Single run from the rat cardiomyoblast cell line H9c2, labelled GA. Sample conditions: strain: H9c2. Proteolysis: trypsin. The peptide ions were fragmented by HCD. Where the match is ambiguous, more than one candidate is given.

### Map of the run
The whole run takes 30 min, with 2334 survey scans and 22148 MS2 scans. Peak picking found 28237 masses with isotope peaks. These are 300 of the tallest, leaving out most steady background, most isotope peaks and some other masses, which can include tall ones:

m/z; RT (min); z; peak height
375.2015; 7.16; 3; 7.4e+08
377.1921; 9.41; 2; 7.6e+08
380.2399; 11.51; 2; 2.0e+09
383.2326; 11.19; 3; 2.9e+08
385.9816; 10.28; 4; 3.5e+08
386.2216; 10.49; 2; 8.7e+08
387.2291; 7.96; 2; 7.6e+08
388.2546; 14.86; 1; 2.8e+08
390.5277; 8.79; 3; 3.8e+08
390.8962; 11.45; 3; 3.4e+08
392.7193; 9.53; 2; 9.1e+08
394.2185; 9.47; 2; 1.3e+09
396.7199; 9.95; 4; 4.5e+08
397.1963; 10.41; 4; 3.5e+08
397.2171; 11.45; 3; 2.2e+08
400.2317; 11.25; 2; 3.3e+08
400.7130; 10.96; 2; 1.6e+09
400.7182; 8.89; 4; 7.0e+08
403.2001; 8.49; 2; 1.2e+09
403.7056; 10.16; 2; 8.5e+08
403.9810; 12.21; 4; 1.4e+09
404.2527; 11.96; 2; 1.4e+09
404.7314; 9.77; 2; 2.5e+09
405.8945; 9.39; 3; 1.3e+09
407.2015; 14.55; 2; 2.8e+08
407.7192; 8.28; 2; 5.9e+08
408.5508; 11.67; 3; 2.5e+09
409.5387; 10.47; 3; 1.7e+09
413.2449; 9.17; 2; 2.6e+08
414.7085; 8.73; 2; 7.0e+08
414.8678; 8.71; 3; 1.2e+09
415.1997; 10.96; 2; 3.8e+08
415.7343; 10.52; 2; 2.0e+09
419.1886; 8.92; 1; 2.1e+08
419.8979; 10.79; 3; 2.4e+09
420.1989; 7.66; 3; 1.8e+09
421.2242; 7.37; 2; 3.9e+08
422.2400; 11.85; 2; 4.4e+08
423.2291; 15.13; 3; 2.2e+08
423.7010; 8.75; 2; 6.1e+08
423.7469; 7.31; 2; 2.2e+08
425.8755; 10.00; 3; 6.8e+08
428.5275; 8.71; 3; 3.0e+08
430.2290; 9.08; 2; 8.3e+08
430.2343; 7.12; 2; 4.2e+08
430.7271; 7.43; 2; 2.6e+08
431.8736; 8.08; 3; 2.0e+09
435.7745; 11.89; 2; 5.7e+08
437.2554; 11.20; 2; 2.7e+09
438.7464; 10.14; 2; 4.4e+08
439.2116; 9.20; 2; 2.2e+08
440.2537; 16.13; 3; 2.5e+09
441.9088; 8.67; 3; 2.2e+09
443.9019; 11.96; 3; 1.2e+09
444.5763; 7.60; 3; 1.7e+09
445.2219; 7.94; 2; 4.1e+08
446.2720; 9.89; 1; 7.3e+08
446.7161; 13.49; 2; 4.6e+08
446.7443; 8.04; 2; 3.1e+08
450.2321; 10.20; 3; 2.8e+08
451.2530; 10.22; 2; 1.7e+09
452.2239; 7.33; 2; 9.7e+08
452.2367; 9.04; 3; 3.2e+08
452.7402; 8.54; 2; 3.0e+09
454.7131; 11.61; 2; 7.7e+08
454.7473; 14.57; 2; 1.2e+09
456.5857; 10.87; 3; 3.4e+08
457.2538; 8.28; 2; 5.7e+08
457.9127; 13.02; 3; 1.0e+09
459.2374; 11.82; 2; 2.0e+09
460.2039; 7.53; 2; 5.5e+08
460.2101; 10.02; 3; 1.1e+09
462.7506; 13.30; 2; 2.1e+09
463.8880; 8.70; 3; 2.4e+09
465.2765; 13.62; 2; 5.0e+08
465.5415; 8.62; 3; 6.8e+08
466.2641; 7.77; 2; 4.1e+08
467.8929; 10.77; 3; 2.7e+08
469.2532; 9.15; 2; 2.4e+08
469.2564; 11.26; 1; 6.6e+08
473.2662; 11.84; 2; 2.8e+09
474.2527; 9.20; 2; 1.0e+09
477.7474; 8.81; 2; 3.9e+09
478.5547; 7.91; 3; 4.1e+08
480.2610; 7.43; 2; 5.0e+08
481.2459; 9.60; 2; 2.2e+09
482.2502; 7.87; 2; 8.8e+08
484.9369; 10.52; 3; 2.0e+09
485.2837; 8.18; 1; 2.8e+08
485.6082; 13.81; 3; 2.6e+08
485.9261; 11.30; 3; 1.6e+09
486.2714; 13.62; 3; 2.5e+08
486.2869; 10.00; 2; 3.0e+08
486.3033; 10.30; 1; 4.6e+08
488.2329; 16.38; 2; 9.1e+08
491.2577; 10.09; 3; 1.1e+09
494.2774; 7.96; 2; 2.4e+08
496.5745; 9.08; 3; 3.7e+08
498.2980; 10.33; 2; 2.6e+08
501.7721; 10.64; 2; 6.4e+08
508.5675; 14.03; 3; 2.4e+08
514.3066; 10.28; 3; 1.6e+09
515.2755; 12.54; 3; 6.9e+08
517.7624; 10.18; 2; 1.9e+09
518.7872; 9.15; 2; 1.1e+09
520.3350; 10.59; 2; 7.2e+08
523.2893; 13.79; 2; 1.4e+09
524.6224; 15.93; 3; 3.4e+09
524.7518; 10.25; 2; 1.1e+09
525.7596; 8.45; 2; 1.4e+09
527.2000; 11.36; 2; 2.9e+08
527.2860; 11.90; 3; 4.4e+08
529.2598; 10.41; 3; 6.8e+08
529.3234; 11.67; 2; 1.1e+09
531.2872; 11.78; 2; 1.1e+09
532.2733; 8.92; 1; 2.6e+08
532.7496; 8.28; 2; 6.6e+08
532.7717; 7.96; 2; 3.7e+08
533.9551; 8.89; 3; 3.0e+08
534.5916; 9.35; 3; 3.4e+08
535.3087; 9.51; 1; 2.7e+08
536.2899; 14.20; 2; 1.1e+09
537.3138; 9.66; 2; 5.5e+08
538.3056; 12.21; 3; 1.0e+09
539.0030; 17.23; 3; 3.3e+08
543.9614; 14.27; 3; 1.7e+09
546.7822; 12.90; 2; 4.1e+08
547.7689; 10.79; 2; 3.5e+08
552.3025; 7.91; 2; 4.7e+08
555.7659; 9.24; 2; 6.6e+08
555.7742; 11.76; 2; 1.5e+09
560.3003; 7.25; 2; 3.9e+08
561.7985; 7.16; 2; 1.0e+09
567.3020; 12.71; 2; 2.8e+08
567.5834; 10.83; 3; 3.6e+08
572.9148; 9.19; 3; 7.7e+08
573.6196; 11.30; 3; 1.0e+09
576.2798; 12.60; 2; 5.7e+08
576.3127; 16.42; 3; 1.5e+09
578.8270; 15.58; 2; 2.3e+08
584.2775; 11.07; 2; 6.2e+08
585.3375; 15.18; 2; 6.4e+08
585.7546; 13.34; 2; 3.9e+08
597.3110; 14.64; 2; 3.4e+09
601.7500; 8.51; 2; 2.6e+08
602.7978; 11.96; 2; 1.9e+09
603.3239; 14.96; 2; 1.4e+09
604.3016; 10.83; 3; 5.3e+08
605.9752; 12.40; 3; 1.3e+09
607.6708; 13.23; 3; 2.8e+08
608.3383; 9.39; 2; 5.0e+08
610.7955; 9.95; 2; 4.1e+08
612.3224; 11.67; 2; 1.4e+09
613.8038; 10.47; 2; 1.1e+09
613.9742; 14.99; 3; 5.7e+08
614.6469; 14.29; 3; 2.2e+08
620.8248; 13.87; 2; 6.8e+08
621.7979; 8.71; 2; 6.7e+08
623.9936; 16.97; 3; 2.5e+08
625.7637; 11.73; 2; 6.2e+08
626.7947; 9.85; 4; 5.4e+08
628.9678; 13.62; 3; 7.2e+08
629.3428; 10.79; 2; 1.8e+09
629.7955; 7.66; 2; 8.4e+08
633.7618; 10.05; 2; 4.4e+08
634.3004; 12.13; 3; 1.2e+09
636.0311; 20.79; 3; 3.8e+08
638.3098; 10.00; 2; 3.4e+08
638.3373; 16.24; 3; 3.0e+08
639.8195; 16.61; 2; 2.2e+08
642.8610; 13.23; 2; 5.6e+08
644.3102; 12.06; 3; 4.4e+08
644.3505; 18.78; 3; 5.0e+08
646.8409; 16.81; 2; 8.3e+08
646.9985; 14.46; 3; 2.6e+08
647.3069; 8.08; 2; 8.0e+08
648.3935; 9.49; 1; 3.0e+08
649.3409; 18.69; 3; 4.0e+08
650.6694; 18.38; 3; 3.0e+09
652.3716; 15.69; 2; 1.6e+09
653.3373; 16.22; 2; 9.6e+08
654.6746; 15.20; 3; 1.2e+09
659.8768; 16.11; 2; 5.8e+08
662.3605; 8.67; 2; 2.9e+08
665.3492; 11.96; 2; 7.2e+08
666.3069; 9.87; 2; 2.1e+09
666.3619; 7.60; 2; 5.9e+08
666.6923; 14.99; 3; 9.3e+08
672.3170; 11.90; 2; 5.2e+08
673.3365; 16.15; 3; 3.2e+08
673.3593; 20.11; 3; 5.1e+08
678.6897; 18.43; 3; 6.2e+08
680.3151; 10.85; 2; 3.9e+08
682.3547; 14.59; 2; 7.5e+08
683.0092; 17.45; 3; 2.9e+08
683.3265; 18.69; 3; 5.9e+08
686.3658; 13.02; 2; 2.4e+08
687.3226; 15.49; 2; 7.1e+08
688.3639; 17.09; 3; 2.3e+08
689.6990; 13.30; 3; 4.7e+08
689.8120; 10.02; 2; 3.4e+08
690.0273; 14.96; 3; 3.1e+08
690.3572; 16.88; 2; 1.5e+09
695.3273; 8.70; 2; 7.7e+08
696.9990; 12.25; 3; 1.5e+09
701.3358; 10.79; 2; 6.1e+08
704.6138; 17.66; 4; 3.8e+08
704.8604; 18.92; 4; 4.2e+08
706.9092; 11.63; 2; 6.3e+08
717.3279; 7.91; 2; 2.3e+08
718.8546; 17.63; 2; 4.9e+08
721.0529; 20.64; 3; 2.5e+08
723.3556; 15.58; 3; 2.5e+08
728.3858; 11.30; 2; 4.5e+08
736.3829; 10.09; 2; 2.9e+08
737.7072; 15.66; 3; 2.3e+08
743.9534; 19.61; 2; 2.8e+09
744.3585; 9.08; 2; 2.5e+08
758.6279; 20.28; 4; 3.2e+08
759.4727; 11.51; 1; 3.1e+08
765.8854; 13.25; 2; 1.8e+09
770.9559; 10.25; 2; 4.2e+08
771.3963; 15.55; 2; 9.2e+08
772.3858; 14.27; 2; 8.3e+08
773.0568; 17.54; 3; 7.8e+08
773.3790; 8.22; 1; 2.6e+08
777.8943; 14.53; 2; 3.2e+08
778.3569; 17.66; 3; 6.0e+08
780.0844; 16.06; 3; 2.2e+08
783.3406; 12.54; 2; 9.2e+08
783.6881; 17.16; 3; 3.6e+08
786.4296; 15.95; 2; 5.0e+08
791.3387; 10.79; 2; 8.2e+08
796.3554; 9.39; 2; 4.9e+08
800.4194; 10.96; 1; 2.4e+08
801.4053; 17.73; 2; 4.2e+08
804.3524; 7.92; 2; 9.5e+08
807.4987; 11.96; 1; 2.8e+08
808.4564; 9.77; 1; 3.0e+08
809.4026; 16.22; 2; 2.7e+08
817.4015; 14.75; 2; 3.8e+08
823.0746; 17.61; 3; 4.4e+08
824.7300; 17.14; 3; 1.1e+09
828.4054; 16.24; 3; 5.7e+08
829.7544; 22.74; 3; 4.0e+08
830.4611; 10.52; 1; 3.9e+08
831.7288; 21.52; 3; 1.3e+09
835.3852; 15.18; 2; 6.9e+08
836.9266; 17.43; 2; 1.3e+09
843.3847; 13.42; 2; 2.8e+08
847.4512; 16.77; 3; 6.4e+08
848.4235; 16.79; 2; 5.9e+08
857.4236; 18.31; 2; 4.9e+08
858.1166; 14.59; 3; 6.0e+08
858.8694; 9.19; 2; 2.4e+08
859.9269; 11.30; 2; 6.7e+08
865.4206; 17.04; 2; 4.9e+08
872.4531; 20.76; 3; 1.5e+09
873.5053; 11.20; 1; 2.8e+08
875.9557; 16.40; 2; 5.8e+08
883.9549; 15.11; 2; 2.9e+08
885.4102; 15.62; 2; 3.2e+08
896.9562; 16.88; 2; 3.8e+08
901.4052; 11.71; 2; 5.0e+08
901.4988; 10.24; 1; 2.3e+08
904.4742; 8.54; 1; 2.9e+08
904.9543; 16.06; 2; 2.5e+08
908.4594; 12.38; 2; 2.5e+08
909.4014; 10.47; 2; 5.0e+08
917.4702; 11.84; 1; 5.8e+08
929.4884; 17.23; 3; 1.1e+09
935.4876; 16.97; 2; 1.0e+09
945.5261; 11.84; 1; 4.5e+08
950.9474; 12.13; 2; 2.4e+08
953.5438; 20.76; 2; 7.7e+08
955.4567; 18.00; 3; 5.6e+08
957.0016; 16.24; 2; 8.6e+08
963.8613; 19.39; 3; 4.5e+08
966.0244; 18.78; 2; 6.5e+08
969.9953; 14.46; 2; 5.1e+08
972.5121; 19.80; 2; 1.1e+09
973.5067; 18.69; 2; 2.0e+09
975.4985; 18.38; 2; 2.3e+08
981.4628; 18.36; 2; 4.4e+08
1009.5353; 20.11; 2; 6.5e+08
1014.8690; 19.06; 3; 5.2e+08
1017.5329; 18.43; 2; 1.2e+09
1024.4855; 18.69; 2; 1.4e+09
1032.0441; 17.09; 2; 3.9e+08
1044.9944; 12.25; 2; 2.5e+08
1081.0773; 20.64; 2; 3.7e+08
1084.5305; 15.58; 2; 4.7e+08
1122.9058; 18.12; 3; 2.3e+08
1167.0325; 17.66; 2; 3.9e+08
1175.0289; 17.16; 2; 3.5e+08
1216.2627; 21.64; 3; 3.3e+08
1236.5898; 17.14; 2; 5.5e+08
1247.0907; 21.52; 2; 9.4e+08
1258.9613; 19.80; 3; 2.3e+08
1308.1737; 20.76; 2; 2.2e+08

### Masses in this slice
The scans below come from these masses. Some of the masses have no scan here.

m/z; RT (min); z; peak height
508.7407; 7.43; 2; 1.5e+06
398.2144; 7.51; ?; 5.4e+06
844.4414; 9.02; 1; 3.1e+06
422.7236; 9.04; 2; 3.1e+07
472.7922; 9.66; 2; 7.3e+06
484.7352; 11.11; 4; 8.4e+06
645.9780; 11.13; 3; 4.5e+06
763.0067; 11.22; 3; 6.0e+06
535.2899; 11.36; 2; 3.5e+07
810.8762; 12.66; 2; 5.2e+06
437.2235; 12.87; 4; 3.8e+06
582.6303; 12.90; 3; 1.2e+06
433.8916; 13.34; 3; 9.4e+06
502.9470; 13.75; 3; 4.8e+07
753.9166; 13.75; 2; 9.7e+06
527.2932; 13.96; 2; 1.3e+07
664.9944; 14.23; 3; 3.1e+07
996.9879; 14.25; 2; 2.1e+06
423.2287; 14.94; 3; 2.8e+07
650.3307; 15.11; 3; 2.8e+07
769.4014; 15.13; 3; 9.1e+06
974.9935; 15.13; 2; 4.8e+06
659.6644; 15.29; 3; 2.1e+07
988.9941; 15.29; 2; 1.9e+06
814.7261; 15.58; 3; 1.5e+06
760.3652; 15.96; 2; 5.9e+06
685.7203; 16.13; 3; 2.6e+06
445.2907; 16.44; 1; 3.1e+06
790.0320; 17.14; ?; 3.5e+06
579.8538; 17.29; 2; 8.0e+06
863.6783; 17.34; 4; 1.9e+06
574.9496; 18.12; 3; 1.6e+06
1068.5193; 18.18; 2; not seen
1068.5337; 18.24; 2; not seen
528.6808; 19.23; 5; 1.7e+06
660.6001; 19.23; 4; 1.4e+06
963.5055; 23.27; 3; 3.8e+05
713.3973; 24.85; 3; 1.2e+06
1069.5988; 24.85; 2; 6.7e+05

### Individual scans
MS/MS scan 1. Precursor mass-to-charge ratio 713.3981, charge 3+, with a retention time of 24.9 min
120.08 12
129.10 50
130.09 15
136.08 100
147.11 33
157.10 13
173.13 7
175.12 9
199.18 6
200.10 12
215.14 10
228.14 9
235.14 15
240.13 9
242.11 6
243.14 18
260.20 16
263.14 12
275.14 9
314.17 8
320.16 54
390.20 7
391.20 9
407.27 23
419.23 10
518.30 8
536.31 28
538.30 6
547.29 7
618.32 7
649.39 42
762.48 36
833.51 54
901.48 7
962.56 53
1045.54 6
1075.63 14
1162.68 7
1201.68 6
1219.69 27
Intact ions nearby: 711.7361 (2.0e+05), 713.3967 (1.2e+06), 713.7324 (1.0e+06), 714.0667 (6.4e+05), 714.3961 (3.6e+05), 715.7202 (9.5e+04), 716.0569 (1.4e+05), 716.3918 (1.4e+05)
Assigned peaks:
ion	m/z
imm. Y	136.08
y7	833.51
b3	320.16
y8	962.56
a2	129.10
y5	649.39
y6	762.48
y1	147.11
y4	536.31
y11	1219.69
y3	407.27
LE internal	243.14
y2	260.20
VY-CO internal	235.14
y1-NH3	130.09
y9	1075.63
b2	157.10
imm. F	120.08
QA internal	200.10
VY internal	263.14
TL internal	215.14
b4	419.23
VQ internal	228.14
YVQ internal	391.20
y4-H2O	518.30
LEA internal	314.17
LEF internal	390.20
b6	618.32
y10	1162.68
b5	547.29
b9-H2O	901.48
b11-H2O	1045.54
y11-H2O	1201.68
Best hit: GVYVQASTLGSLEALLEFLK
ID confidence: 99%
Other candidates: nothing close

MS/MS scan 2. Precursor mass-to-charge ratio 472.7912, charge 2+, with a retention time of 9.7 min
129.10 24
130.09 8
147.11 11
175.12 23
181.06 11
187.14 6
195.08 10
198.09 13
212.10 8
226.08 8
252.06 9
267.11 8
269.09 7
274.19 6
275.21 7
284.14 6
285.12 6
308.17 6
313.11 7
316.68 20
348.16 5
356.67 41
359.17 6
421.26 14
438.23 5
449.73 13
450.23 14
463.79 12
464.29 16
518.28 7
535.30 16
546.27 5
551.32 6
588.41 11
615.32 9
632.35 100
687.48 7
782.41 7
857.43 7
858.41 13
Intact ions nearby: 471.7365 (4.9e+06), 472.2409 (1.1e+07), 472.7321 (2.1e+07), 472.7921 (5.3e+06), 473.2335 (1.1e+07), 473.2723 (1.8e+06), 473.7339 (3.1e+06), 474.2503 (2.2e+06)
Assigned peaks:
ion	m/z
y1-H2O	129.10
precursor-NH3++	464.29
precursor-H2O++	463.79
y1	147.11
y5	588.41
y1-NH3	130.09
y6	687.48
y2	275.21
Best hit: QEVSILKK
ID confidence: 90%
Other candidates: nothing close

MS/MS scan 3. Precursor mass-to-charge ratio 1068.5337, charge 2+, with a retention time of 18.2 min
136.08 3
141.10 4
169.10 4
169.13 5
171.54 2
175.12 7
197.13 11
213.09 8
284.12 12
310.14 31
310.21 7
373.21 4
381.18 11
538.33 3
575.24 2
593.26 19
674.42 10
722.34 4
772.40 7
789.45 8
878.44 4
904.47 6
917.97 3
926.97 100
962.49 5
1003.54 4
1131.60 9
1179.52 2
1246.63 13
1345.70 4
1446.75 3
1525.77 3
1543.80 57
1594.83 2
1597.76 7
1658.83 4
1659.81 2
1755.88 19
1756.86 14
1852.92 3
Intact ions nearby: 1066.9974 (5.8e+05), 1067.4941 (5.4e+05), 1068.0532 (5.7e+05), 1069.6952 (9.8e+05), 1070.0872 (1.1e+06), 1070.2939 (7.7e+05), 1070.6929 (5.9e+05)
Assigned peaks:
ion	m/z
y17++	926.97
y14	1543.80
PPD internal	310.14
y16	1755.88
b6	593.26
y11	1246.63
b3	284.12
b4	381.18
y6	674.42
y10	1131.60
y7	789.45
b2	213.09
y1	175.12
y14++	772.40
y8	904.47
y18++	962.49
AP-CO internal	141.10
AP internal	169.10
y12	1345.70
y9	1003.54
y15	1658.83
y16++	878.44
y17	1852.92
y14-H2O	1525.77
y17-H2O++	917.97
y13	1446.75
b6-H2O	575.24
Best hit: PDAPPDPTVDQVDDTSIVVR
ID confidence: 99%
Other candidates: nothing close

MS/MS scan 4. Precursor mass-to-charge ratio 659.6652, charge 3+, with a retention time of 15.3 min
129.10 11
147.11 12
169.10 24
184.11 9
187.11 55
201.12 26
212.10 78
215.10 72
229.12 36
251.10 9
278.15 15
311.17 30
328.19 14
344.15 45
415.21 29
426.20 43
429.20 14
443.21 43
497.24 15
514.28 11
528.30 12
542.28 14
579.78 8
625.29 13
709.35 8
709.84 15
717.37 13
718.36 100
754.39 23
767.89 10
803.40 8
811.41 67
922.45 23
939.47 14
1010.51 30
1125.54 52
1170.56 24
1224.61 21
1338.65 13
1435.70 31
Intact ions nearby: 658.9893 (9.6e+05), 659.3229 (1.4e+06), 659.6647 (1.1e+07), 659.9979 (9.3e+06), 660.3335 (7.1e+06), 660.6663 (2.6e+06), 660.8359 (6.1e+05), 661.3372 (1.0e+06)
Assigned peaks:
ion	m/z
y13++	718.36
PN internal	212.10
b2	215.10
y7	811.41
a2	187.11
y10	1125.54
DID internal	344.15
b4	443.21
DVPN internal	426.20
DI internal	229.12
y13	1435.70
y9	1010.51
VPN internal	311.17
y3	415.21
DI-CO internal	201.12
y6	754.39
y8-NH3	922.45
y11	1224.61
y2	278.15
y13-NH3++	709.84
PNVDA internal	497.24
b5	542.28
y8	939.47
b3	328.19
PNVDAQ internal	625.29
y12	1338.65
y4	528.30
y1	147.11
y1-H2O	129.10
y14++	767.89
PN-CO internal	184.11
y13-H2O++	709.35
Best hit: VDIDVPNVDAQGPELHMK
ID confidence: 99%
Other candidates: nothing close

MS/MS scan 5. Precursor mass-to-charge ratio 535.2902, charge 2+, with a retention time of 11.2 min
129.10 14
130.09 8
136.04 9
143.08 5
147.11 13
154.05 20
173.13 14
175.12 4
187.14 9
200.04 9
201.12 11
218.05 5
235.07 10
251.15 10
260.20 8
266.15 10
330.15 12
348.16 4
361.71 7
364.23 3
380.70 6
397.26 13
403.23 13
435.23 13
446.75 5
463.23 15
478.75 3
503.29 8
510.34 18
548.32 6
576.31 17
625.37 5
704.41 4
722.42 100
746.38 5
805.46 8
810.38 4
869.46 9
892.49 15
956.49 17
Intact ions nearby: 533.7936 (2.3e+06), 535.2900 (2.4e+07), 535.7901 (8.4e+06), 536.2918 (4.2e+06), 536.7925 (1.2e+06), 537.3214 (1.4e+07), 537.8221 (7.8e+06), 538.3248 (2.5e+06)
Assigned peaks:
ion	m/z
y6	722.42
y4	510.34
y8	956.49
PDLHL internal	576.31
PDLH internal	463.23
y8-CH4SO	892.49
y1-H2O	129.10
a2	173.13
y7++	435.23
y1	147.11
y7-CH4SO++	403.23
y3	397.26
b3-H2O	330.15
b2	201.12
SM[+15.9949] internal	235.07
LH internal	251.15
y7	869.46
precursor-CH4SO++	503.29
y2	260.20
y7-CH4SO	805.46
y1-NH3	130.09
y6++	361.71
y8-CH4SO++	446.75
y5	625.37
b7-CH4SO	746.38
b7	810.38
y6-H2O	704.41
b3	348.16
y8++	478.75
LHL internal	364.23
Best hit: ISM[+15.9949]PDLHLK
ID confidence: 99%
Other candidates: nothing close

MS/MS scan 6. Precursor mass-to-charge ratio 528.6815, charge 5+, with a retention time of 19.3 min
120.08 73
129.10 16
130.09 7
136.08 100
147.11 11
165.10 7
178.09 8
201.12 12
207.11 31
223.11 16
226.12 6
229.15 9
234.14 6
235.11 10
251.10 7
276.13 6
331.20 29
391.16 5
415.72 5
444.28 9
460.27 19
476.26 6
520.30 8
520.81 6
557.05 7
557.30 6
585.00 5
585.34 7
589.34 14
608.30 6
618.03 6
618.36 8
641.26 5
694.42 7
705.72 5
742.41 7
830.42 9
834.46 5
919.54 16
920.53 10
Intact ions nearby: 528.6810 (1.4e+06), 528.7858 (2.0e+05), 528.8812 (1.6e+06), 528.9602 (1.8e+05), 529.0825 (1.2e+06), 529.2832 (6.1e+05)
Assigned peaks:
ion	m/z
imm. Y	136.08
imm. F	120.08
SF-CO internal	207.11
y3	331.20
y8++	460.27
y8	919.54
a2	223.11
y1-H2O	129.10
PQHII internal	589.34
y1	147.11
SF internal	235.11
y4	444.28
y16+++ M+1	618.36
y6	694.42
y1-NH3	130.09
y15+++ M+1	585.34
b2	251.10
y16+++	618.03
PQ internal	226.12
LPQH internal	476.26
FQ internal	276.13
y2	234.14
FQD internal	391.16
b5	641.26
y15+++	585.00
Best hit: YSFQDFVSHFHVLLPQHIIPSK
ID confidence: 90%
Other candidates: nothing close

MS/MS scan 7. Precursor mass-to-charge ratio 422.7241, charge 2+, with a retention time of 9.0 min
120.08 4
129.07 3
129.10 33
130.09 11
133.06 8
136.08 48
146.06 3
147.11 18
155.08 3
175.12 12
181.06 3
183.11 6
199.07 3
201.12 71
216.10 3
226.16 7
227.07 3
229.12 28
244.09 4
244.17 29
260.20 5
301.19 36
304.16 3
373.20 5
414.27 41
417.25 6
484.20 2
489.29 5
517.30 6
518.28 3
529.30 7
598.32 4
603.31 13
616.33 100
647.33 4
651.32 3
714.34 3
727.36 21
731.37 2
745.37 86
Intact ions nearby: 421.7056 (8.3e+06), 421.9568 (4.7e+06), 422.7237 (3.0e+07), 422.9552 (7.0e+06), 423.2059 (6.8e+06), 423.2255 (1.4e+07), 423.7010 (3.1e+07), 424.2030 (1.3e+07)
Assigned peaks:
ion	m/z
y6	616.33
y7	745.37
a2	201.12
y4	414.27
y3	301.19
y1-H2O	129.10
y2	244.17
b2	229.12
y7-H2O	727.36
y1	147.11
y1-NH3	130.09
y5	529.30
y2-H2O	226.16
y6-H2O	598.32
GP internal	155.08
Best hit: VESDLGPK
ID confidence: 99%
Other candidates: nothing close

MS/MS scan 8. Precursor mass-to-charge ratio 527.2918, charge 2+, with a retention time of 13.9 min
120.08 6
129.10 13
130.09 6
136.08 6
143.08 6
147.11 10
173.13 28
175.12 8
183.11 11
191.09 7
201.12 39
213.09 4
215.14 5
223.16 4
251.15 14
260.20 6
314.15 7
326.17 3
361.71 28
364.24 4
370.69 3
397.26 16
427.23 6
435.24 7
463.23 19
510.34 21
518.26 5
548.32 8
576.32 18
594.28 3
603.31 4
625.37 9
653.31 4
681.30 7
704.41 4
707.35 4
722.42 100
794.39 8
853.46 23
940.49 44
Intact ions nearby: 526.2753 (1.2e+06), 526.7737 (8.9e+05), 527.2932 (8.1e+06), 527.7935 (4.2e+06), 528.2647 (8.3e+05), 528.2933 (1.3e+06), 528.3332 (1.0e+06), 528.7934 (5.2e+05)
Against scan 5, the neutral mass is about 16.00 Da lighter. Recurring here: scan 5's b2, y1, y2, y3, y4, y5, y6 and y6++. Shifted by that mass, divided by the ion's charge: scan 5's b7 to 794.39, y7 to 853.46, y7++ to 427.23, y8 to 940.49.
Assigned peaks:
ion	m/z
y6	722.42
y8	940.49
b2	201.12
y6++	361.71
a2	173.13
y7	853.46
y4	510.34
PDLH internal	463.23
PDLHL internal	576.32
y3	397.26
LH internal	251.15
y1-H2O	129.10
b2-H2O	183.11
y1	147.11
y5	625.37
b7	794.39
b3-H2O	314.15
y1-NH3	130.09
y2	260.20
y7++	427.23
LHL internal	364.24
LH-CO internal	223.16
PD internal	213.09
y6-H2O	704.41
PDL internal	326.17
Best hit: ISMPDLHLK
ID confidence: 99%
Other candidates: nothing close

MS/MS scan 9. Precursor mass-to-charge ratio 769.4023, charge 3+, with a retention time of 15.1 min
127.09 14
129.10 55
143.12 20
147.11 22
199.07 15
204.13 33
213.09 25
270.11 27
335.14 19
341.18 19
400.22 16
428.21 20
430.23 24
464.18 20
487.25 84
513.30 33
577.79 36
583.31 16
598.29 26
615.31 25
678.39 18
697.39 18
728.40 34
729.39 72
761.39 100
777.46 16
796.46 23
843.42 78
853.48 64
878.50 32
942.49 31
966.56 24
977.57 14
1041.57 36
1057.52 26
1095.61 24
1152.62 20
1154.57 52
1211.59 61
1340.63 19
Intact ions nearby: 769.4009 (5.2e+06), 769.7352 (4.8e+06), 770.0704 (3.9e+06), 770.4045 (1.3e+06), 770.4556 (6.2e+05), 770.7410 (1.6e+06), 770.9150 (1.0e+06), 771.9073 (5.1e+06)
Assigned peaks:
ion	m/z
y5	487.25
y8	843.42
b9	853.48
y12	1211.59
y1-H2O	129.10
y11	1154.57
y11++	577.79
y7	728.40
b5	513.30
y2	204.13
y9	942.49
GPD internal	270.11
y6-NH3	598.29
y10	1057.52
PD internal	213.09
y6	615.31
y4	430.23
b10	966.56
b11	1095.61
b8	796.46
y1	147.11
b12	1152.62
PSVG internal	341.18
y13	1340.63
b7	697.39
KGDV internal	400.22
PSVGLE internal	583.31
Best hit: IKGDVPSVGLEGPDVDLQGPEGK
ID confidence: 99%
Other candidates: nothing close

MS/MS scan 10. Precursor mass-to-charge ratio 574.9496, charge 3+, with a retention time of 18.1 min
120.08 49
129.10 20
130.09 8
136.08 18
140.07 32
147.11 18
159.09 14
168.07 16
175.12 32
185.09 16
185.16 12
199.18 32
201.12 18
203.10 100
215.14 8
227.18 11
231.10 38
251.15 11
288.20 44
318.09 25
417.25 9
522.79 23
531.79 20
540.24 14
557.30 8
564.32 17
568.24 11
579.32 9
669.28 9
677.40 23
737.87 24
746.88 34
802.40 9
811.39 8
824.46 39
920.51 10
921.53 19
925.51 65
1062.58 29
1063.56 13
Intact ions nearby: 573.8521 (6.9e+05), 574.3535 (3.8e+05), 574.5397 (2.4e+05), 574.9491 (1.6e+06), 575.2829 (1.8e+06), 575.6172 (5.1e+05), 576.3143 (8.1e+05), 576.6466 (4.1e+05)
Assigned peaks:
ion	m/z
a2	203.10
y7	925.51
imm. F	120.08
y2	288.20
y6	824.46
b2	231.10
y12++	746.88
y1	175.12
y8	1062.58
SDD internal	318.09
y12-H2O++	737.87
y8-H2O++	522.79
y5	677.40
y8++	531.79
y4	564.32
LH internal	251.15
y9-H2O++	579.32
y3	417.25
y13-H2O++	802.40
y13++	811.39
Best hit: TESDDLHTFLFEIR
ID confidence: 99%
Other candidates: nothing close

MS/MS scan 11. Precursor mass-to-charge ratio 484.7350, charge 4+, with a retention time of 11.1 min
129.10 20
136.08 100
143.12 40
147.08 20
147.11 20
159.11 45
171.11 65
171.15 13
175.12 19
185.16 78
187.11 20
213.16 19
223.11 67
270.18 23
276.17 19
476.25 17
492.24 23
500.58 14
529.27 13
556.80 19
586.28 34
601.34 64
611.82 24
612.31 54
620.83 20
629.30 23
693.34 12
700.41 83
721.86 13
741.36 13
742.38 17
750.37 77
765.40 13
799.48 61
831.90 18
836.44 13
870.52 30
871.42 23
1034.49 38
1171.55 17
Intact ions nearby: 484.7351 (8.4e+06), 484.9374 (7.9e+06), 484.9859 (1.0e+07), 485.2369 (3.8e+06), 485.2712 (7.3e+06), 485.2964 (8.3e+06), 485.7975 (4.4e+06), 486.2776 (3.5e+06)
Assigned peaks:
ion	m/z
imm. Y	136.08
y13++	750.37
a2	159.11
y8	1034.49
y9++	586.28
y4	492.24
y5	629.30
b2	187.11
y2	276.17
y1	175.12
y14++	831.90
y9	1171.55
y6	742.38
y13+++	500.58
y12++	721.86
y13-H2O++	741.36
y11++	693.34
Best hit: VSSYGGTLHYELHSETR
ID confidence: 99%
Other candidates: nothing close
Apparently also in the isolation window: VAVVNQIAR (2+, m/z 485.30): b2 171.11, b3 270.18, y5 601.34, y6 700.41, y7 799.48, y8 870.52

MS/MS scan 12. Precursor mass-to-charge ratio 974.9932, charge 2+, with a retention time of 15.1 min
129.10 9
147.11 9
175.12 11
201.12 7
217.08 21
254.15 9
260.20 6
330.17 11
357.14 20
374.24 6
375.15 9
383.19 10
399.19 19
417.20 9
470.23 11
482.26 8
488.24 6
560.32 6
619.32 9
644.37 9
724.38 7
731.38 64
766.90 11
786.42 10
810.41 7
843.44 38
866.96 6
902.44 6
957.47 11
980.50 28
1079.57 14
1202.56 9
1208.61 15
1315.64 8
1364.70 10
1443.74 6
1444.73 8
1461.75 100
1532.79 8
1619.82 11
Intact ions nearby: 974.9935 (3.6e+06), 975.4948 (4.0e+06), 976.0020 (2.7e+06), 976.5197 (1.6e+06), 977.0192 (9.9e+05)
Assigned peaks:
ion	m/z
y13	1461.75
y13++	731.38
y7	843.44
y8	980.50
b2	217.08
b4-H2O	399.19
y10	1208.61
y9	1079.57
y15	1619.82
b5-H2O	470.23
y14++	766.90
b3	330.17
y6	786.42
PGVE internal	383.19
y12	1364.70
b4	417.20
y1	147.11
PGVEVH internal	619.32
y1-H2O	129.10
PGV internal	254.15
y13-NH3	1444.73
y14	1532.79
PGVEV internal	482.26
IS internal	201.12
y15++	810.41
y2	260.20
y16++	866.96
y4	560.32
y13-H2O	1443.74
y3	374.24
Best hit: TDISAPGVEVHGPEWNLK
ID confidence: 99%
Other candidates: nothing close

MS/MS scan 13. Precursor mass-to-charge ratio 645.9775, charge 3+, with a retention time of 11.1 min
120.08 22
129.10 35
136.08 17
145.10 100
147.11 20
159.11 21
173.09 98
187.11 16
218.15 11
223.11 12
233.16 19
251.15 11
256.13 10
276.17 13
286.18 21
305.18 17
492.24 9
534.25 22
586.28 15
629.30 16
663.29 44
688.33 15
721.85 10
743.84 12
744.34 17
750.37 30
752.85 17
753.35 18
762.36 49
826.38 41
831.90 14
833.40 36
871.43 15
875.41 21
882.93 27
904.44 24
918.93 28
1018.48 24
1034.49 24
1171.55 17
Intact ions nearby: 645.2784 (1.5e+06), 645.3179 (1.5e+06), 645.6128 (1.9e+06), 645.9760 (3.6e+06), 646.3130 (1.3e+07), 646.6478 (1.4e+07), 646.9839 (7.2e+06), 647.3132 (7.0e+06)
The same neutral mass as scan 11, at another charge and at about the same time. Recurring here: scan 11's y4, y5, y8, y9, y9++, y12++, y13++ and y14++.
Assigned peaks:
ion	m/z
y13++	750.37
y16++	918.93
y8	1034.49
y15++	875.41
a2	159.11
y9	1171.55
imm. Y	136.08
y5	629.30
b2	187.11
y7	871.43
y9++	586.28
y14++	831.90
y2	276.17
b3-H2O	256.13
y12++	721.85
y4	492.24
Best hit: VSSYGGTLHYELHSETR
ID confidence: 99%
Other candidates: nothing close

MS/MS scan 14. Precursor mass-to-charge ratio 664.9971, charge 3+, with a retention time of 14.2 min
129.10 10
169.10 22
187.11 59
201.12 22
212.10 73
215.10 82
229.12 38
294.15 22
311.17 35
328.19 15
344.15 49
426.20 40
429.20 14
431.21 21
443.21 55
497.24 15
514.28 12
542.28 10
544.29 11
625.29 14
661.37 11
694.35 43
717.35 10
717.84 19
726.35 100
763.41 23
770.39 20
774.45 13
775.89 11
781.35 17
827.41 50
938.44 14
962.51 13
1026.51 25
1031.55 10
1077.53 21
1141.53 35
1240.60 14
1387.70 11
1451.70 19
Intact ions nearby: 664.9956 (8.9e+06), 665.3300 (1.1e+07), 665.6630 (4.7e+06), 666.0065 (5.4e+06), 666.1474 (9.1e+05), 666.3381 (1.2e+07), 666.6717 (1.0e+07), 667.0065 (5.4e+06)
Against scan 4, the neutral mass is about 16.00 Da heavier. Shared peaks include that scan's b2, b3, b4 and b5. Shifted by that mass: that scan's y2 to 294.15, y3 to 431.21, y4 to 544.29, y6 to 770.39, y7 to 827.41.
Assigned peaks:
ion	m/z
y13++	726.35
b2	215.10
PN internal	212.10
a2	187.11
b4	443.21
y7	827.41
DID internal	344.15
y13-CH4SO++	694.35
DVPN internal	426.20
DI internal	229.12
y10	1141.53
VPN internal	311.17
y9	1026.51
y7-CH4SO	763.41
DI-CO internal	201.12
y2	294.15
y3	431.21
y10-CH4SO	1077.53
y6	770.39
y13-NH3++	717.84
y13	1451.70
b3	328.19
PNVDA internal	497.24
PNVDAQ internal	625.29
y11	1240.60
y8-NH3	938.44
y9-CH4SO	962.51
y14++	775.89
y13-CH4SO	1387.70
y4	544.29
y1-H2O	129.10
y13-H2O++	717.35
b5	542.28
Best hit: VDIDVPNVDAQGPELHM[+15.9949]K
ID confidence: 99%
Other candidates: nothing close

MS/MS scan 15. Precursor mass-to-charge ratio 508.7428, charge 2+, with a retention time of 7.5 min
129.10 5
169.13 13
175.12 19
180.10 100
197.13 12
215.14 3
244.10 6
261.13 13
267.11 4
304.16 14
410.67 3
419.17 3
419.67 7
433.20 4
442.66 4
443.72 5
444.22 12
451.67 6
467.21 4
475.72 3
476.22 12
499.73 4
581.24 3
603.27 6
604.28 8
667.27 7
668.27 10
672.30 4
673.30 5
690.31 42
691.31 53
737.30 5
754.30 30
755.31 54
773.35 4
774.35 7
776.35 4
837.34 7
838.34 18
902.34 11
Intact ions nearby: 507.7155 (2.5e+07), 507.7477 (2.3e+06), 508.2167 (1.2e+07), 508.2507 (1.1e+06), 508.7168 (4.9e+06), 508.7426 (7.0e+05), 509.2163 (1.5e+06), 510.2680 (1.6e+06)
Assigned peaks: no ion series assigned
Best hit: unknown

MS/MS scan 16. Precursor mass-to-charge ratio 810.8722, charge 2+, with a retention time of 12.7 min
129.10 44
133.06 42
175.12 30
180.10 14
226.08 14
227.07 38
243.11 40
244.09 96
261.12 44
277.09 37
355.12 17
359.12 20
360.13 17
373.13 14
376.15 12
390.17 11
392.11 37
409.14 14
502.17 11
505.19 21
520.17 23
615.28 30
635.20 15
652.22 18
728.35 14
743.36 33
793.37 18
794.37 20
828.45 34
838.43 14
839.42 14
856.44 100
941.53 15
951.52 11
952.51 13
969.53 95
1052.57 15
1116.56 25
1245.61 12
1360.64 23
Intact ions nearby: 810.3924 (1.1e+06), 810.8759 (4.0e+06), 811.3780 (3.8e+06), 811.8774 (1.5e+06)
Assigned peaks:
ion	m/z
b7	856.44
y2-NH3	244.09
b8	969.53
y2	261.12
y1	133.06
y2-H2O	243.11
M[+15.9949]ED internal	392.11
M[+15.9949]E internal	277.09
a7	828.45
b6	743.36
b9	1116.56
M[+15.9949]EDQ internal	520.17
b11	1360.64
y4	505.19
y3-NH3	359.12
y5	652.22
EDQ-H2O internal	355.12
b9-CH4SO	1052.57
y5-NH3	635.20
a8	941.53
b7-H2O	838.43
b7-NH3	839.42
EDQ internal	373.13
b8-NH3	952.51
b10	1245.61
y3	376.15
IM[+15.9949]E internal	390.17
b8-H2O	951.52
Best hit: KLEEDQIIM[+15.9949]EDQN
ID confidence: 99%
Other candidates: nothing close

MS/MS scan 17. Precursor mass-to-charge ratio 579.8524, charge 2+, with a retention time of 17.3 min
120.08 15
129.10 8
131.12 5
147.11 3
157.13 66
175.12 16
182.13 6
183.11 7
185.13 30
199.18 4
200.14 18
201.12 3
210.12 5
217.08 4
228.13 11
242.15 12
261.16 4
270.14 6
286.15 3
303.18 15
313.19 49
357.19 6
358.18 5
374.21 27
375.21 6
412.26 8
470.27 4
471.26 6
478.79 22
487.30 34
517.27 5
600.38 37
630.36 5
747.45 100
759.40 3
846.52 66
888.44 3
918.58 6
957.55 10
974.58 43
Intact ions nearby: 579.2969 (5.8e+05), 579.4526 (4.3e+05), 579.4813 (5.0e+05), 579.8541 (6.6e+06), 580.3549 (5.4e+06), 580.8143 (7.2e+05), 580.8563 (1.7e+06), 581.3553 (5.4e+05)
Assigned peaks:
ion	m/z
y7	747.45
a2	157.13
y8	846.52
b3	313.19
y9	974.58
y6	600.38
y5	487.30
b2	185.13
y4	374.21
QV-CO internal	200.14
y1	175.12
y3	303.18
imm. F	120.08
IQ internal	242.15
QV internal	228.13
y9-NH3	957.55
b4	412.26
QVF internal	375.21
y4-NH3	357.19
y5-NH3	470.27
FL internal	261.16
y3-NH3	286.15
Best hit: AIQVFLLAGAR
ID confidence: 99%
Other candidates: nothing close

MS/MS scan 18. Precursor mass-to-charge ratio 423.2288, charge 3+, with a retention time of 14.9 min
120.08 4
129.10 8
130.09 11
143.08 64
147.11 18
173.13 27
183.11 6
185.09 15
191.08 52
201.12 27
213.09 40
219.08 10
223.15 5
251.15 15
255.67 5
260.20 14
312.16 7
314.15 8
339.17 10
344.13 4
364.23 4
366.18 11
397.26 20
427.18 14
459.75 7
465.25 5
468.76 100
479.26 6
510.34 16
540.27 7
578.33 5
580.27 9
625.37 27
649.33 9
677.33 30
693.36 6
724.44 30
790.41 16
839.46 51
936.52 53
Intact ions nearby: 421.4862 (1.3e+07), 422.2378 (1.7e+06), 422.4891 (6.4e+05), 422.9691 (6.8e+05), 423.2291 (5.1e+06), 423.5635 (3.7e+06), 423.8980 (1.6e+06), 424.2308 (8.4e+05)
Assigned peaks:
ion	m/z
y8++	468.76
y8	936.52
SM-CO internal	191.08
y7	839.46
PD internal	213.09
y6	724.44
PDVDLH internal	677.33
y5	625.37
a2	173.13
b2	201.12
y3	397.26
y1	147.11
y4	510.34
PD-CO internal	185.09
LH internal	251.15
PDVD internal	427.18
y2	260.20
DLH internal	366.18
y1-NH3	130.09
SM internal	219.08
y1-H2O	129.10
b3-H2O	314.15
PDV internal	312.16
PDVDL internal	540.27
y8-H2O++	459.75
b2-H2O	183.11
DLHL internal	479.26
VDLH internal	465.25
LH-CO internal	223.15
y4++	255.67
MPD internal	344.13
LHL internal	364.23
Best hit: ISMPDVDLHLK
ID confidence: 50%
Other candidates: ISMPDVDLHIK [50%]
These differ only by I and L, which have the same mass.

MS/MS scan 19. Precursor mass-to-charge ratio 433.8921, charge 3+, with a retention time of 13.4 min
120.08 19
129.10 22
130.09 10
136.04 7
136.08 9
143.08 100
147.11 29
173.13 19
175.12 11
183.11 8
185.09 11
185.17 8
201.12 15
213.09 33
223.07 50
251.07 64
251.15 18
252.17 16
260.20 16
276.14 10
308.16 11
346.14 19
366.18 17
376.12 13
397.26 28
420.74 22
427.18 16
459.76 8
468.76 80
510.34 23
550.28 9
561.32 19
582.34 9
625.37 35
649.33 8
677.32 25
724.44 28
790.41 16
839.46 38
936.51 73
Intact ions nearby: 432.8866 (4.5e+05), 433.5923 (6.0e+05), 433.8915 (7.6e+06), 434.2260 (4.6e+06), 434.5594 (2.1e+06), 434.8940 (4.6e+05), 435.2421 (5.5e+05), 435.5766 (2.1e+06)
Assigned peaks:
ion	m/z
y8++	468.76
y8	936.51
SM[+31.9898] internal	251.07
SM[+31.9898]-CO internal	223.07
y7	839.46
y5	625.37
PD internal	213.09
y1	147.11
y6	724.44
y3	397.26
PDVDLH internal	677.32
y4	510.34
y1-H2O	129.10
a2	173.13
b3-H2O	346.14
LH internal	251.15
DLH internal	366.18
y2	260.20
PDVD internal	427.18
b2	201.12
M[+31.9898]PD internal	376.12
PD-CO internal	185.09
y1-NH3	130.09
y9++	550.28
y8-H2O++	459.76
b2-H2O	183.11
Best hit: ISM[+31.9898]PDVDLHLK
ID confidence: 45%
Other candidates: ISM[+31.9898]PDVDLHIK [45%]
These differ only by I and L, which have the same mass.

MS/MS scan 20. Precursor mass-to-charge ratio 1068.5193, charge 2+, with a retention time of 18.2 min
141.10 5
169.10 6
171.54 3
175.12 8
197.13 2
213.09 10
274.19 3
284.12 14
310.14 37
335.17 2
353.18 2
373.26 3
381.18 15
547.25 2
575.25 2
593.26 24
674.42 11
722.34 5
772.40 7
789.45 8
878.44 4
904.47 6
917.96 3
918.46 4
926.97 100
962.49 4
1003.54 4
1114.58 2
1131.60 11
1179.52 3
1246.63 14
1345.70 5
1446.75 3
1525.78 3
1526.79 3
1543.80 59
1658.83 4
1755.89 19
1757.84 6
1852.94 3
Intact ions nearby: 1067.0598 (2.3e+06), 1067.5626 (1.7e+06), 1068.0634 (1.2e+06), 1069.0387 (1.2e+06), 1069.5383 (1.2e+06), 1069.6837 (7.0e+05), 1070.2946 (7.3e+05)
Same precursor as scan 3 and at about the same time. Shared peaks include scan 3's y14, y14++, y15, y16, y16++, y17, y17++ and y18++.
Assigned peaks:
ion	m/z
y17++	926.97
y14	1543.80
PPD internal	310.14
b6	593.26
y16	1755.89
b4	381.18
b3	284.12
y11	1246.63
y6	674.42
y10	1131.60
b2	213.09
y1	175.12
y7	789.45
y14++	772.40
y8	904.47
AP internal	169.10
AP-CO internal	141.10
y12	1345.70
y18++	962.49
y9	1003.54
y17-NH3++	918.46
y16++	878.44
y15	1658.83
y3	373.26
y17-H2O++	917.96
y14-H2O M+1	1526.79
y13	1446.75
y2	274.19
y14-H2O	1525.78
y17	1852.94
b6-H2O	575.25
a4	353.18
y10-NH3	1114.58
Best hit: PDAPPDPTVDQVDDTSIVVR
ID confidence: 90%
Other candidates: nothing close

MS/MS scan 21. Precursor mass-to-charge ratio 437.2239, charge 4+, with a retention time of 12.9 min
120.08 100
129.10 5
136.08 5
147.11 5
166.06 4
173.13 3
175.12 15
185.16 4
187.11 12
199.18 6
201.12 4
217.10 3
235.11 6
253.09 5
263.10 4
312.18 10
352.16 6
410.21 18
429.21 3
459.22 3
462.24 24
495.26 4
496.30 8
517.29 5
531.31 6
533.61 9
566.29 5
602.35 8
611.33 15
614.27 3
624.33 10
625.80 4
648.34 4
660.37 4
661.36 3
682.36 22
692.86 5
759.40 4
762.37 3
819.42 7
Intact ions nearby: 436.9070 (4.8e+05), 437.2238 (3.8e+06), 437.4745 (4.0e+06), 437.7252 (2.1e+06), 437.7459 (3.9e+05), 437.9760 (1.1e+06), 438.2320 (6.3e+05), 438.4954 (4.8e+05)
Assigned peaks:
ion	m/z
imm. F	120.08
y12+++	462.24
y6	682.36
y7++	410.21
y1	175.12
y5	611.33
y11++	624.33
y2	312.18
y14+++	533.61
y4	496.30
y7	819.42
DVH internal	352.16
a2	235.11
y12++	692.86
HD internal	253.09
y9++	517.29
b2	263.10
VT internal	201.12
y13+++	495.26
b11++	625.80
VT-CO internal	173.13
Best hit: FDVHDVTLHADAIHR
ID confidence: 99%
Other candidates: nothing close

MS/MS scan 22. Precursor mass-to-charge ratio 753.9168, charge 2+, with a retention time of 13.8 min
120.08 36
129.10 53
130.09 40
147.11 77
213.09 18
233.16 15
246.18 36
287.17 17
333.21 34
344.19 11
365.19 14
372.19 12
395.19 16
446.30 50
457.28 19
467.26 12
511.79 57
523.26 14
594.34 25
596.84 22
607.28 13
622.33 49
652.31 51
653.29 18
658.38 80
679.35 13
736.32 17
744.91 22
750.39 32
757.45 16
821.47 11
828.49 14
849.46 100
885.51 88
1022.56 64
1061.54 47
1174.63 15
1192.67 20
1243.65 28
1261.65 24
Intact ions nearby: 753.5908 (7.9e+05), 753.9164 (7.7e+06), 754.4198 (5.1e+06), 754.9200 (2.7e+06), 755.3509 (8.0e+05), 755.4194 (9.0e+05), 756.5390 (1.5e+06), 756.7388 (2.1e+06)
Assigned peaks:
ion	m/z
b10	849.46
y9	885.51
y6	658.38
y1	147.11
y10	1022.56
y10++	511.79
y1-H2O	129.10
y4	446.30
b7	622.33
b12	1061.54
y1-NH3	130.09
y2	246.18
y3	333.21
b9	750.39
b14-H2O	1243.65
a7	594.34
b14	1261.65
y12++	596.84
precursor-H2O++	744.91
y12	1192.67
PD internal	213.09
y7	757.45
b13	1174.63
GLHG internal	365.19
y8	828.49
b8	679.35
b6-H2O	467.26
b5	372.19
a5	344.19
Best hit: GSGIGLHGAVPDLSVK
ID confidence: 99%
Other candidates: nothing close

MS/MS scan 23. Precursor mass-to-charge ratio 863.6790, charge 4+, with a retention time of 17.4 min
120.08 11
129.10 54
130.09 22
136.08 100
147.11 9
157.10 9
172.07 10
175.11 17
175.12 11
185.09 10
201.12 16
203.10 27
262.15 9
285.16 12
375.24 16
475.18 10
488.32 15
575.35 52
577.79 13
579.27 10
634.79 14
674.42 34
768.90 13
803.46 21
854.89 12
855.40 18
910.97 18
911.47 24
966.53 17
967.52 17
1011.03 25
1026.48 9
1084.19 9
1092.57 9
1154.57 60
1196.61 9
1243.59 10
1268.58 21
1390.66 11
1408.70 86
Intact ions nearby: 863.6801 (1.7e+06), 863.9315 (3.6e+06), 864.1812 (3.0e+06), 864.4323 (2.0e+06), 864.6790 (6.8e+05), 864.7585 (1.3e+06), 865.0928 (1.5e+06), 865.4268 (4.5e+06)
Assigned peaks:
ion	m/z
imm. Y	136.08
y12	1408.70
y5	575.35
y6	674.42
b2	203.10
y18++	1011.03
y16++ M+1	911.47
b11	1268.58
y7	803.46
y16++	910.97
y17++	967.52
y8	966.53
a2	175.11
SI internal	201.12
y3	375.24
y4	488.32
b11++	634.79
y13++	768.90
IGN internal	285.16
y1	175.12
b2-H2O	185.09
b22++	1243.59
GN internal	172.07
y19++	1092.57
y2	262.15
b9	1026.48
y10	1196.61
Best hit: TTIDLTHEDNQYSIGNLKPDTEYEVSLISR
ID confidence: 99%
Other candidates: nothing close

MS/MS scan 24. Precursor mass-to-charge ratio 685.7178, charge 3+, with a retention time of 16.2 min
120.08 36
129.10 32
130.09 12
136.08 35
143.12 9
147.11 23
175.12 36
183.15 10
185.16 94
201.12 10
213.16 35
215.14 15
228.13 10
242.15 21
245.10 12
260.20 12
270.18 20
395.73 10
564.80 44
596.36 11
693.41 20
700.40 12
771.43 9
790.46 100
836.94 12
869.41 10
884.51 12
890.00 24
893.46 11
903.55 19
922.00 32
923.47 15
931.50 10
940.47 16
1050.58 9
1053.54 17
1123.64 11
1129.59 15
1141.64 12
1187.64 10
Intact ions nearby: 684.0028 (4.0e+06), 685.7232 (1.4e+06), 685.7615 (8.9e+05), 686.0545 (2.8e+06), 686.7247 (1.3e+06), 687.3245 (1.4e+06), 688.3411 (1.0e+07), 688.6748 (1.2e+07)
Assigned peaks:
ion	m/z
y7	790.46
a2	185.16
y1	175.12
b2	213.16
y17++	922.00
y17-CH4SO++	890.00
b3	270.18
y6	693.41
y8	903.55
y12++	700.40
y15++	836.94
y10-CH4SO	1123.64
y5	596.36
TV internal	201.12
y10	1187.64
y7++	395.73
VQ internal	228.13
y9	1050.58
Best hit: LVGLDGTVIHM[+15.9949]LPPPPVQR
ID confidence: 99%
Other candidates: nothing close

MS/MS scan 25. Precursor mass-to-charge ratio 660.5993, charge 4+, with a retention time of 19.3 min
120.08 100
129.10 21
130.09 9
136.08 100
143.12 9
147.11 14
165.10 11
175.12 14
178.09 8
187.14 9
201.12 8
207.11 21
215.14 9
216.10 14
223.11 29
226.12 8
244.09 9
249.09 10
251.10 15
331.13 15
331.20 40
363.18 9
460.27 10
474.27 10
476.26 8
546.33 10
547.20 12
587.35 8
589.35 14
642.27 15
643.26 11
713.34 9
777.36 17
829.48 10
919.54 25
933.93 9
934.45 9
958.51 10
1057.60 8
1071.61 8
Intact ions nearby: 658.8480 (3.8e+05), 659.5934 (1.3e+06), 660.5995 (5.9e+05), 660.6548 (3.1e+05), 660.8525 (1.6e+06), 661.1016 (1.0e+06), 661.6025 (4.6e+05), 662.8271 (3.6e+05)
Same neutral mass as scan 6, in a different charge state and at about the same time. Shared peaks include scan 6's b2, y1, y3, y8 and y8++.
Assigned peaks:
ion	m/z
imm. Y	136.08
imm. F	120.08
y3	331.20
a2	223.11
y8	919.54
y1-H2O	129.10
b2	251.10
QD-CO internal	216.10
PQHII internal	589.35
y1	147.11
y8++	460.27
QD internal	244.09
y1-NH3	130.09
PQH internal	363.18
PQ internal	226.12
LPQH internal	476.26
Best hit: YSFQDFVSHFHVLLPQHIIPSK
ID confidence: 60%
Other candidates: anything else [40%]

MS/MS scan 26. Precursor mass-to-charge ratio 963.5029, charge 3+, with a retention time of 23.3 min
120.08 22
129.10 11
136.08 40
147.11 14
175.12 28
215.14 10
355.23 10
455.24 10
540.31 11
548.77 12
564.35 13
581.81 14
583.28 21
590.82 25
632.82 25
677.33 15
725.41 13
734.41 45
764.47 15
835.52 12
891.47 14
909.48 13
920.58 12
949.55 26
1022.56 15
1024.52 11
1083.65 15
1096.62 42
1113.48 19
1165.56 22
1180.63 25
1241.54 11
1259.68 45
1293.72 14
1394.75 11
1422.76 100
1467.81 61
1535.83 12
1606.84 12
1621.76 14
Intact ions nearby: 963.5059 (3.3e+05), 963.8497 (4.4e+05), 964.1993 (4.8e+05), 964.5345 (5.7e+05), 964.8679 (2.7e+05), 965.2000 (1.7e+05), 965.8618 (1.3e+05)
Assigned peaks:
ion	m/z
y11	1422.76
y10	1259.68
y9	1096.62
imm. Y	136.08
y1	175.12
y8	949.55
b12-H2O	1165.56
imm. F	120.08
y6	764.47
y4	564.35
y13	1606.84
y12	1535.83
b5	540.31
Best hit: LVQQAGNQADASVALYYFNASLYLLR
ID confidence: 90%
Other candidates: nothing close

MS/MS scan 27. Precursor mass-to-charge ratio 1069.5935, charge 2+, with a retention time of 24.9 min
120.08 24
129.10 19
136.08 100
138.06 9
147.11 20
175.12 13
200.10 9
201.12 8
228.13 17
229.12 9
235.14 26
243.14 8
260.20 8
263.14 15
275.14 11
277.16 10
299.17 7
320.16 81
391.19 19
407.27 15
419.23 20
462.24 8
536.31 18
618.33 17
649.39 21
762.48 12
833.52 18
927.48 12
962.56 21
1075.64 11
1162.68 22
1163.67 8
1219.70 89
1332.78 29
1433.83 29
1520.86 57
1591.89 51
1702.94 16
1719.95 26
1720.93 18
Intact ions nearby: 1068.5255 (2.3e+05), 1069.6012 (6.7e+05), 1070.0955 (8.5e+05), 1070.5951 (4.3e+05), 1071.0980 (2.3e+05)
The same neutral mass as scan 1, at another charge and at about the same time. Recurring here: scan 1's y4, y5, y6, y7, y8, y9, y10 and y11.
Assigned peaks:
ion	m/z
imm. Y	136.08
y11	1219.70
b3	320.16
y14	1520.86
y15	1591.89
y12	1332.78
y13	1433.83
VY-CO internal	235.14
y16	1719.95
imm. F	120.08
y10	1162.68
y8	962.56
y5	649.39
y1	147.11
b4	419.23
a2	129.10
y7	833.52
y4	536.31
VQ internal	228.13
b6	618.33
y16-NH3	1702.94
VY internal	263.14
y3	407.27
y6	762.48
y9	1075.64
QA internal	200.10
SL internal	201.12
YVQA internal	462.24
y2	260.20
LE internal	243.14
VQA internal	299.17
Best hit: GVYVQASTLGSLEALLEFLK
ID confidence: 99%
Other candidates: nothing close

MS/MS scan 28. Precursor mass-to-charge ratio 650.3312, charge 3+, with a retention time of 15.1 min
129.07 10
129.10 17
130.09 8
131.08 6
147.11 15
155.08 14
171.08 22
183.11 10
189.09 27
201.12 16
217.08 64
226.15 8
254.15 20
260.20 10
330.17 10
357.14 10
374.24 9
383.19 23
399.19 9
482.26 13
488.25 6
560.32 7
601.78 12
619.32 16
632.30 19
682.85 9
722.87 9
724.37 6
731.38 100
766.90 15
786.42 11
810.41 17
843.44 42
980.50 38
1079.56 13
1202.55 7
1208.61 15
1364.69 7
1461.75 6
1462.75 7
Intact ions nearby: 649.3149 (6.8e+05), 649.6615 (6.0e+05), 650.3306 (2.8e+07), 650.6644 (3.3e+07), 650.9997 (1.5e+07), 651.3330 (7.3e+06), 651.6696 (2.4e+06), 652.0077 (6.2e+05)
Same neutral mass as scan 12, at another charge and at about the same time. The peaks in common include scan 12's y8, y9, y10, y12, y13, y13++, y14++ and y15++.
Assigned peaks:
ion	m/z
y13++	731.38
b2	217.08
y7	843.44
y8	980.50
a2	189.09
PGVE internal	383.19
PGV internal	254.15
y1-H2O	129.10
y15++	810.41
IS internal	201.12
PGVEVH internal	619.32
y1	147.11
y10	1208.61
y14++	766.90
PG internal	155.08
y9	1079.56
PGVEV internal	482.26
y6	786.42
y2	260.20
IS-H2O internal	183.11
b3	330.17
y12++	682.85
b4-H2O	399.19
y3	374.24
y13-NH3++	722.87
y1-NH3	130.09
y12	1364.69
y13 M+1	1462.75
y4	560.32
y13	1461.75
Best hit: TDISAPGVEVHGPEWNLK
ID confidence: 99%
Other candidates: nothing close

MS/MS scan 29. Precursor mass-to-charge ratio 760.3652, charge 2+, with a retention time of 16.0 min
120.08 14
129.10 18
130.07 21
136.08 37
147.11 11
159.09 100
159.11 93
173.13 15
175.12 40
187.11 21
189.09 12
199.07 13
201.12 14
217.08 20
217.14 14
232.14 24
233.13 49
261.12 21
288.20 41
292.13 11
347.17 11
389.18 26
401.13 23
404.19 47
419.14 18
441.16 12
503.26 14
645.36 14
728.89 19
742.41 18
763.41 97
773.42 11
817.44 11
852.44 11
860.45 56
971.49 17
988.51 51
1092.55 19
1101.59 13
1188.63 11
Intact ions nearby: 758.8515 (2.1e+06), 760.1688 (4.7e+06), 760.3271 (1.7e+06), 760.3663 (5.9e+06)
Assigned peaks:
ion	m/z
y7	860.45
y8	988.51
y2	288.20
y1	175.12
b4-H2O	401.13
b2	217.08
b4	419.14
y8-NH3	971.49
y5	645.36
b2-H2O	199.07
y9	1101.59
a2	189.09
y6	773.42
y10	1188.63
Best hit: DTDSLQSQIEDIR
ID confidence: 99%
Other candidates: nothing close

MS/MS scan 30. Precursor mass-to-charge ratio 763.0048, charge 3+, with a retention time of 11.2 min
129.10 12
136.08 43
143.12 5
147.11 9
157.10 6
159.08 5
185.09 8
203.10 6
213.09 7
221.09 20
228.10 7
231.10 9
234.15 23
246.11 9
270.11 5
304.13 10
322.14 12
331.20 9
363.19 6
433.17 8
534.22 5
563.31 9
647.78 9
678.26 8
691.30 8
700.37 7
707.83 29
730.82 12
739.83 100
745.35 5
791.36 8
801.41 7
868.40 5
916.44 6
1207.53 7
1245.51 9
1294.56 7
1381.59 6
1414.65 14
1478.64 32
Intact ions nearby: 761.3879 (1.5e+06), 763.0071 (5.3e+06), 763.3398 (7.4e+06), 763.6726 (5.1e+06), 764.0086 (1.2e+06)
Assigned peaks:
ion	m/z
y14++	739.83
imm. Y	136.08
y14	1478.64
y14-CH4SO++	707.83
y2	234.15
b2	221.09
y14-CH4SO	1414.65
y1-H2O	129.10
y14-H2O++	730.82
b3	322.14
b3-H2O	304.13
TE internal	231.10
TSG internal	246.11
y1	147.11
y5	563.31
y12++	647.78
PS internal	185.09
y13++	691.30
b8-H2O	791.36
b4-H2O	433.17
y7	801.41
y12	1294.56
TSG-H2O internal	228.10
y11	1207.53
y6	700.37
TE-H2O internal	213.09
y13	1381.59
PS-CO internal	157.10
y3	363.19
TE-CO internal	203.10
y8	916.44
GT internal	159.08
b5-H2O	534.22
y17++	868.40
Best hit: YGTETSGIPSSGSM[+15.9949]DTHSLESK
ID confidence: 99%
Other candidates: nothing close

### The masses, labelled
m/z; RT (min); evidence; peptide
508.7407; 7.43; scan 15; not assigned
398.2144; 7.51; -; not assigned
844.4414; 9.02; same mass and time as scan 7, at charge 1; VESDLGPK
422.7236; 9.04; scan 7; VESDLGPK
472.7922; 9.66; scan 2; QEVSILKK
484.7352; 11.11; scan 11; VSSYGGTLHYELHSETR
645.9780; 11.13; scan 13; VSSYGGTLHYELHSETR
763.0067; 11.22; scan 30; YGTETSGIPSSGSM[+15.9949]DTHSLESK
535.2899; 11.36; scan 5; ISM[+15.9949]PDLHLK
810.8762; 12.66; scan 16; KLEEDQIIM[+15.9949]EDQN
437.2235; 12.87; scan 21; FDVHDVTLHADAIHR
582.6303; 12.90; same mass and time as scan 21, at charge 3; FDVHDVTLHADAIHR
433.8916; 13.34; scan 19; ISM[+31.9898]PDVDLHLK (I or L uncertain)
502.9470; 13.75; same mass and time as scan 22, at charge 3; GSGIGLHGAVPDLSVK
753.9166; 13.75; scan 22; GSGIGLHGAVPDLSVK
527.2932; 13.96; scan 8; ISMPDLHLK
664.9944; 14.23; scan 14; VDIDVPNVDAQGPELHM[+15.9949]K
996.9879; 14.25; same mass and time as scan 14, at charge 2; VDIDVPNVDAQGPELHM[+15.9949]K
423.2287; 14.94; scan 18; ISMPDVDLHLK (I or L uncertain)
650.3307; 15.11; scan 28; TDISAPGVEVHGPEWNLK
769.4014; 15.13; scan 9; IKGDVPSVGLEGPDVDLQGPEGK
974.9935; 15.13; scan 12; TDISAPGVEVHGPEWNLK
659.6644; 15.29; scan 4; VDIDVPNVDAQGPELHMK
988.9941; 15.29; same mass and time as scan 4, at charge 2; VDIDVPNVDAQGPELHMK
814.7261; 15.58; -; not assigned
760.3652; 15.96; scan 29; DTDSLQSQIEDIR
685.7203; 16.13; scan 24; LVGLDGTVIHM[+15.9949]LPPPPVQR
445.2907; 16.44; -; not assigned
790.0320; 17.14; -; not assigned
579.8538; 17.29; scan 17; AIQVFLLAGAR
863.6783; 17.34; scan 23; TTIDLTHEDNQYSIGNLKPDTEYEVSLISR
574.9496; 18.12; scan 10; TESDDLHTFLFEIR
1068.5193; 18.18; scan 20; PDAPPDPTVDQVDDTSIVVR
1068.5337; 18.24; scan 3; PDAPPDPTVDQVDDTSIVVR
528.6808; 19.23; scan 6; YSFQDFVSHFHVLLPQHIIPSK
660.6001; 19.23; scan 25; YSFQDFVSHFHVLLPQHIIPSK (uncertain)
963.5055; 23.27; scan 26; LVQQAGNQADASVALYYFNASLYLLR
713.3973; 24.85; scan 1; GVYVQASTLGSLEALLEFLK
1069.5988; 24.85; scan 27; GVYVQASTLGSLEALLEFLK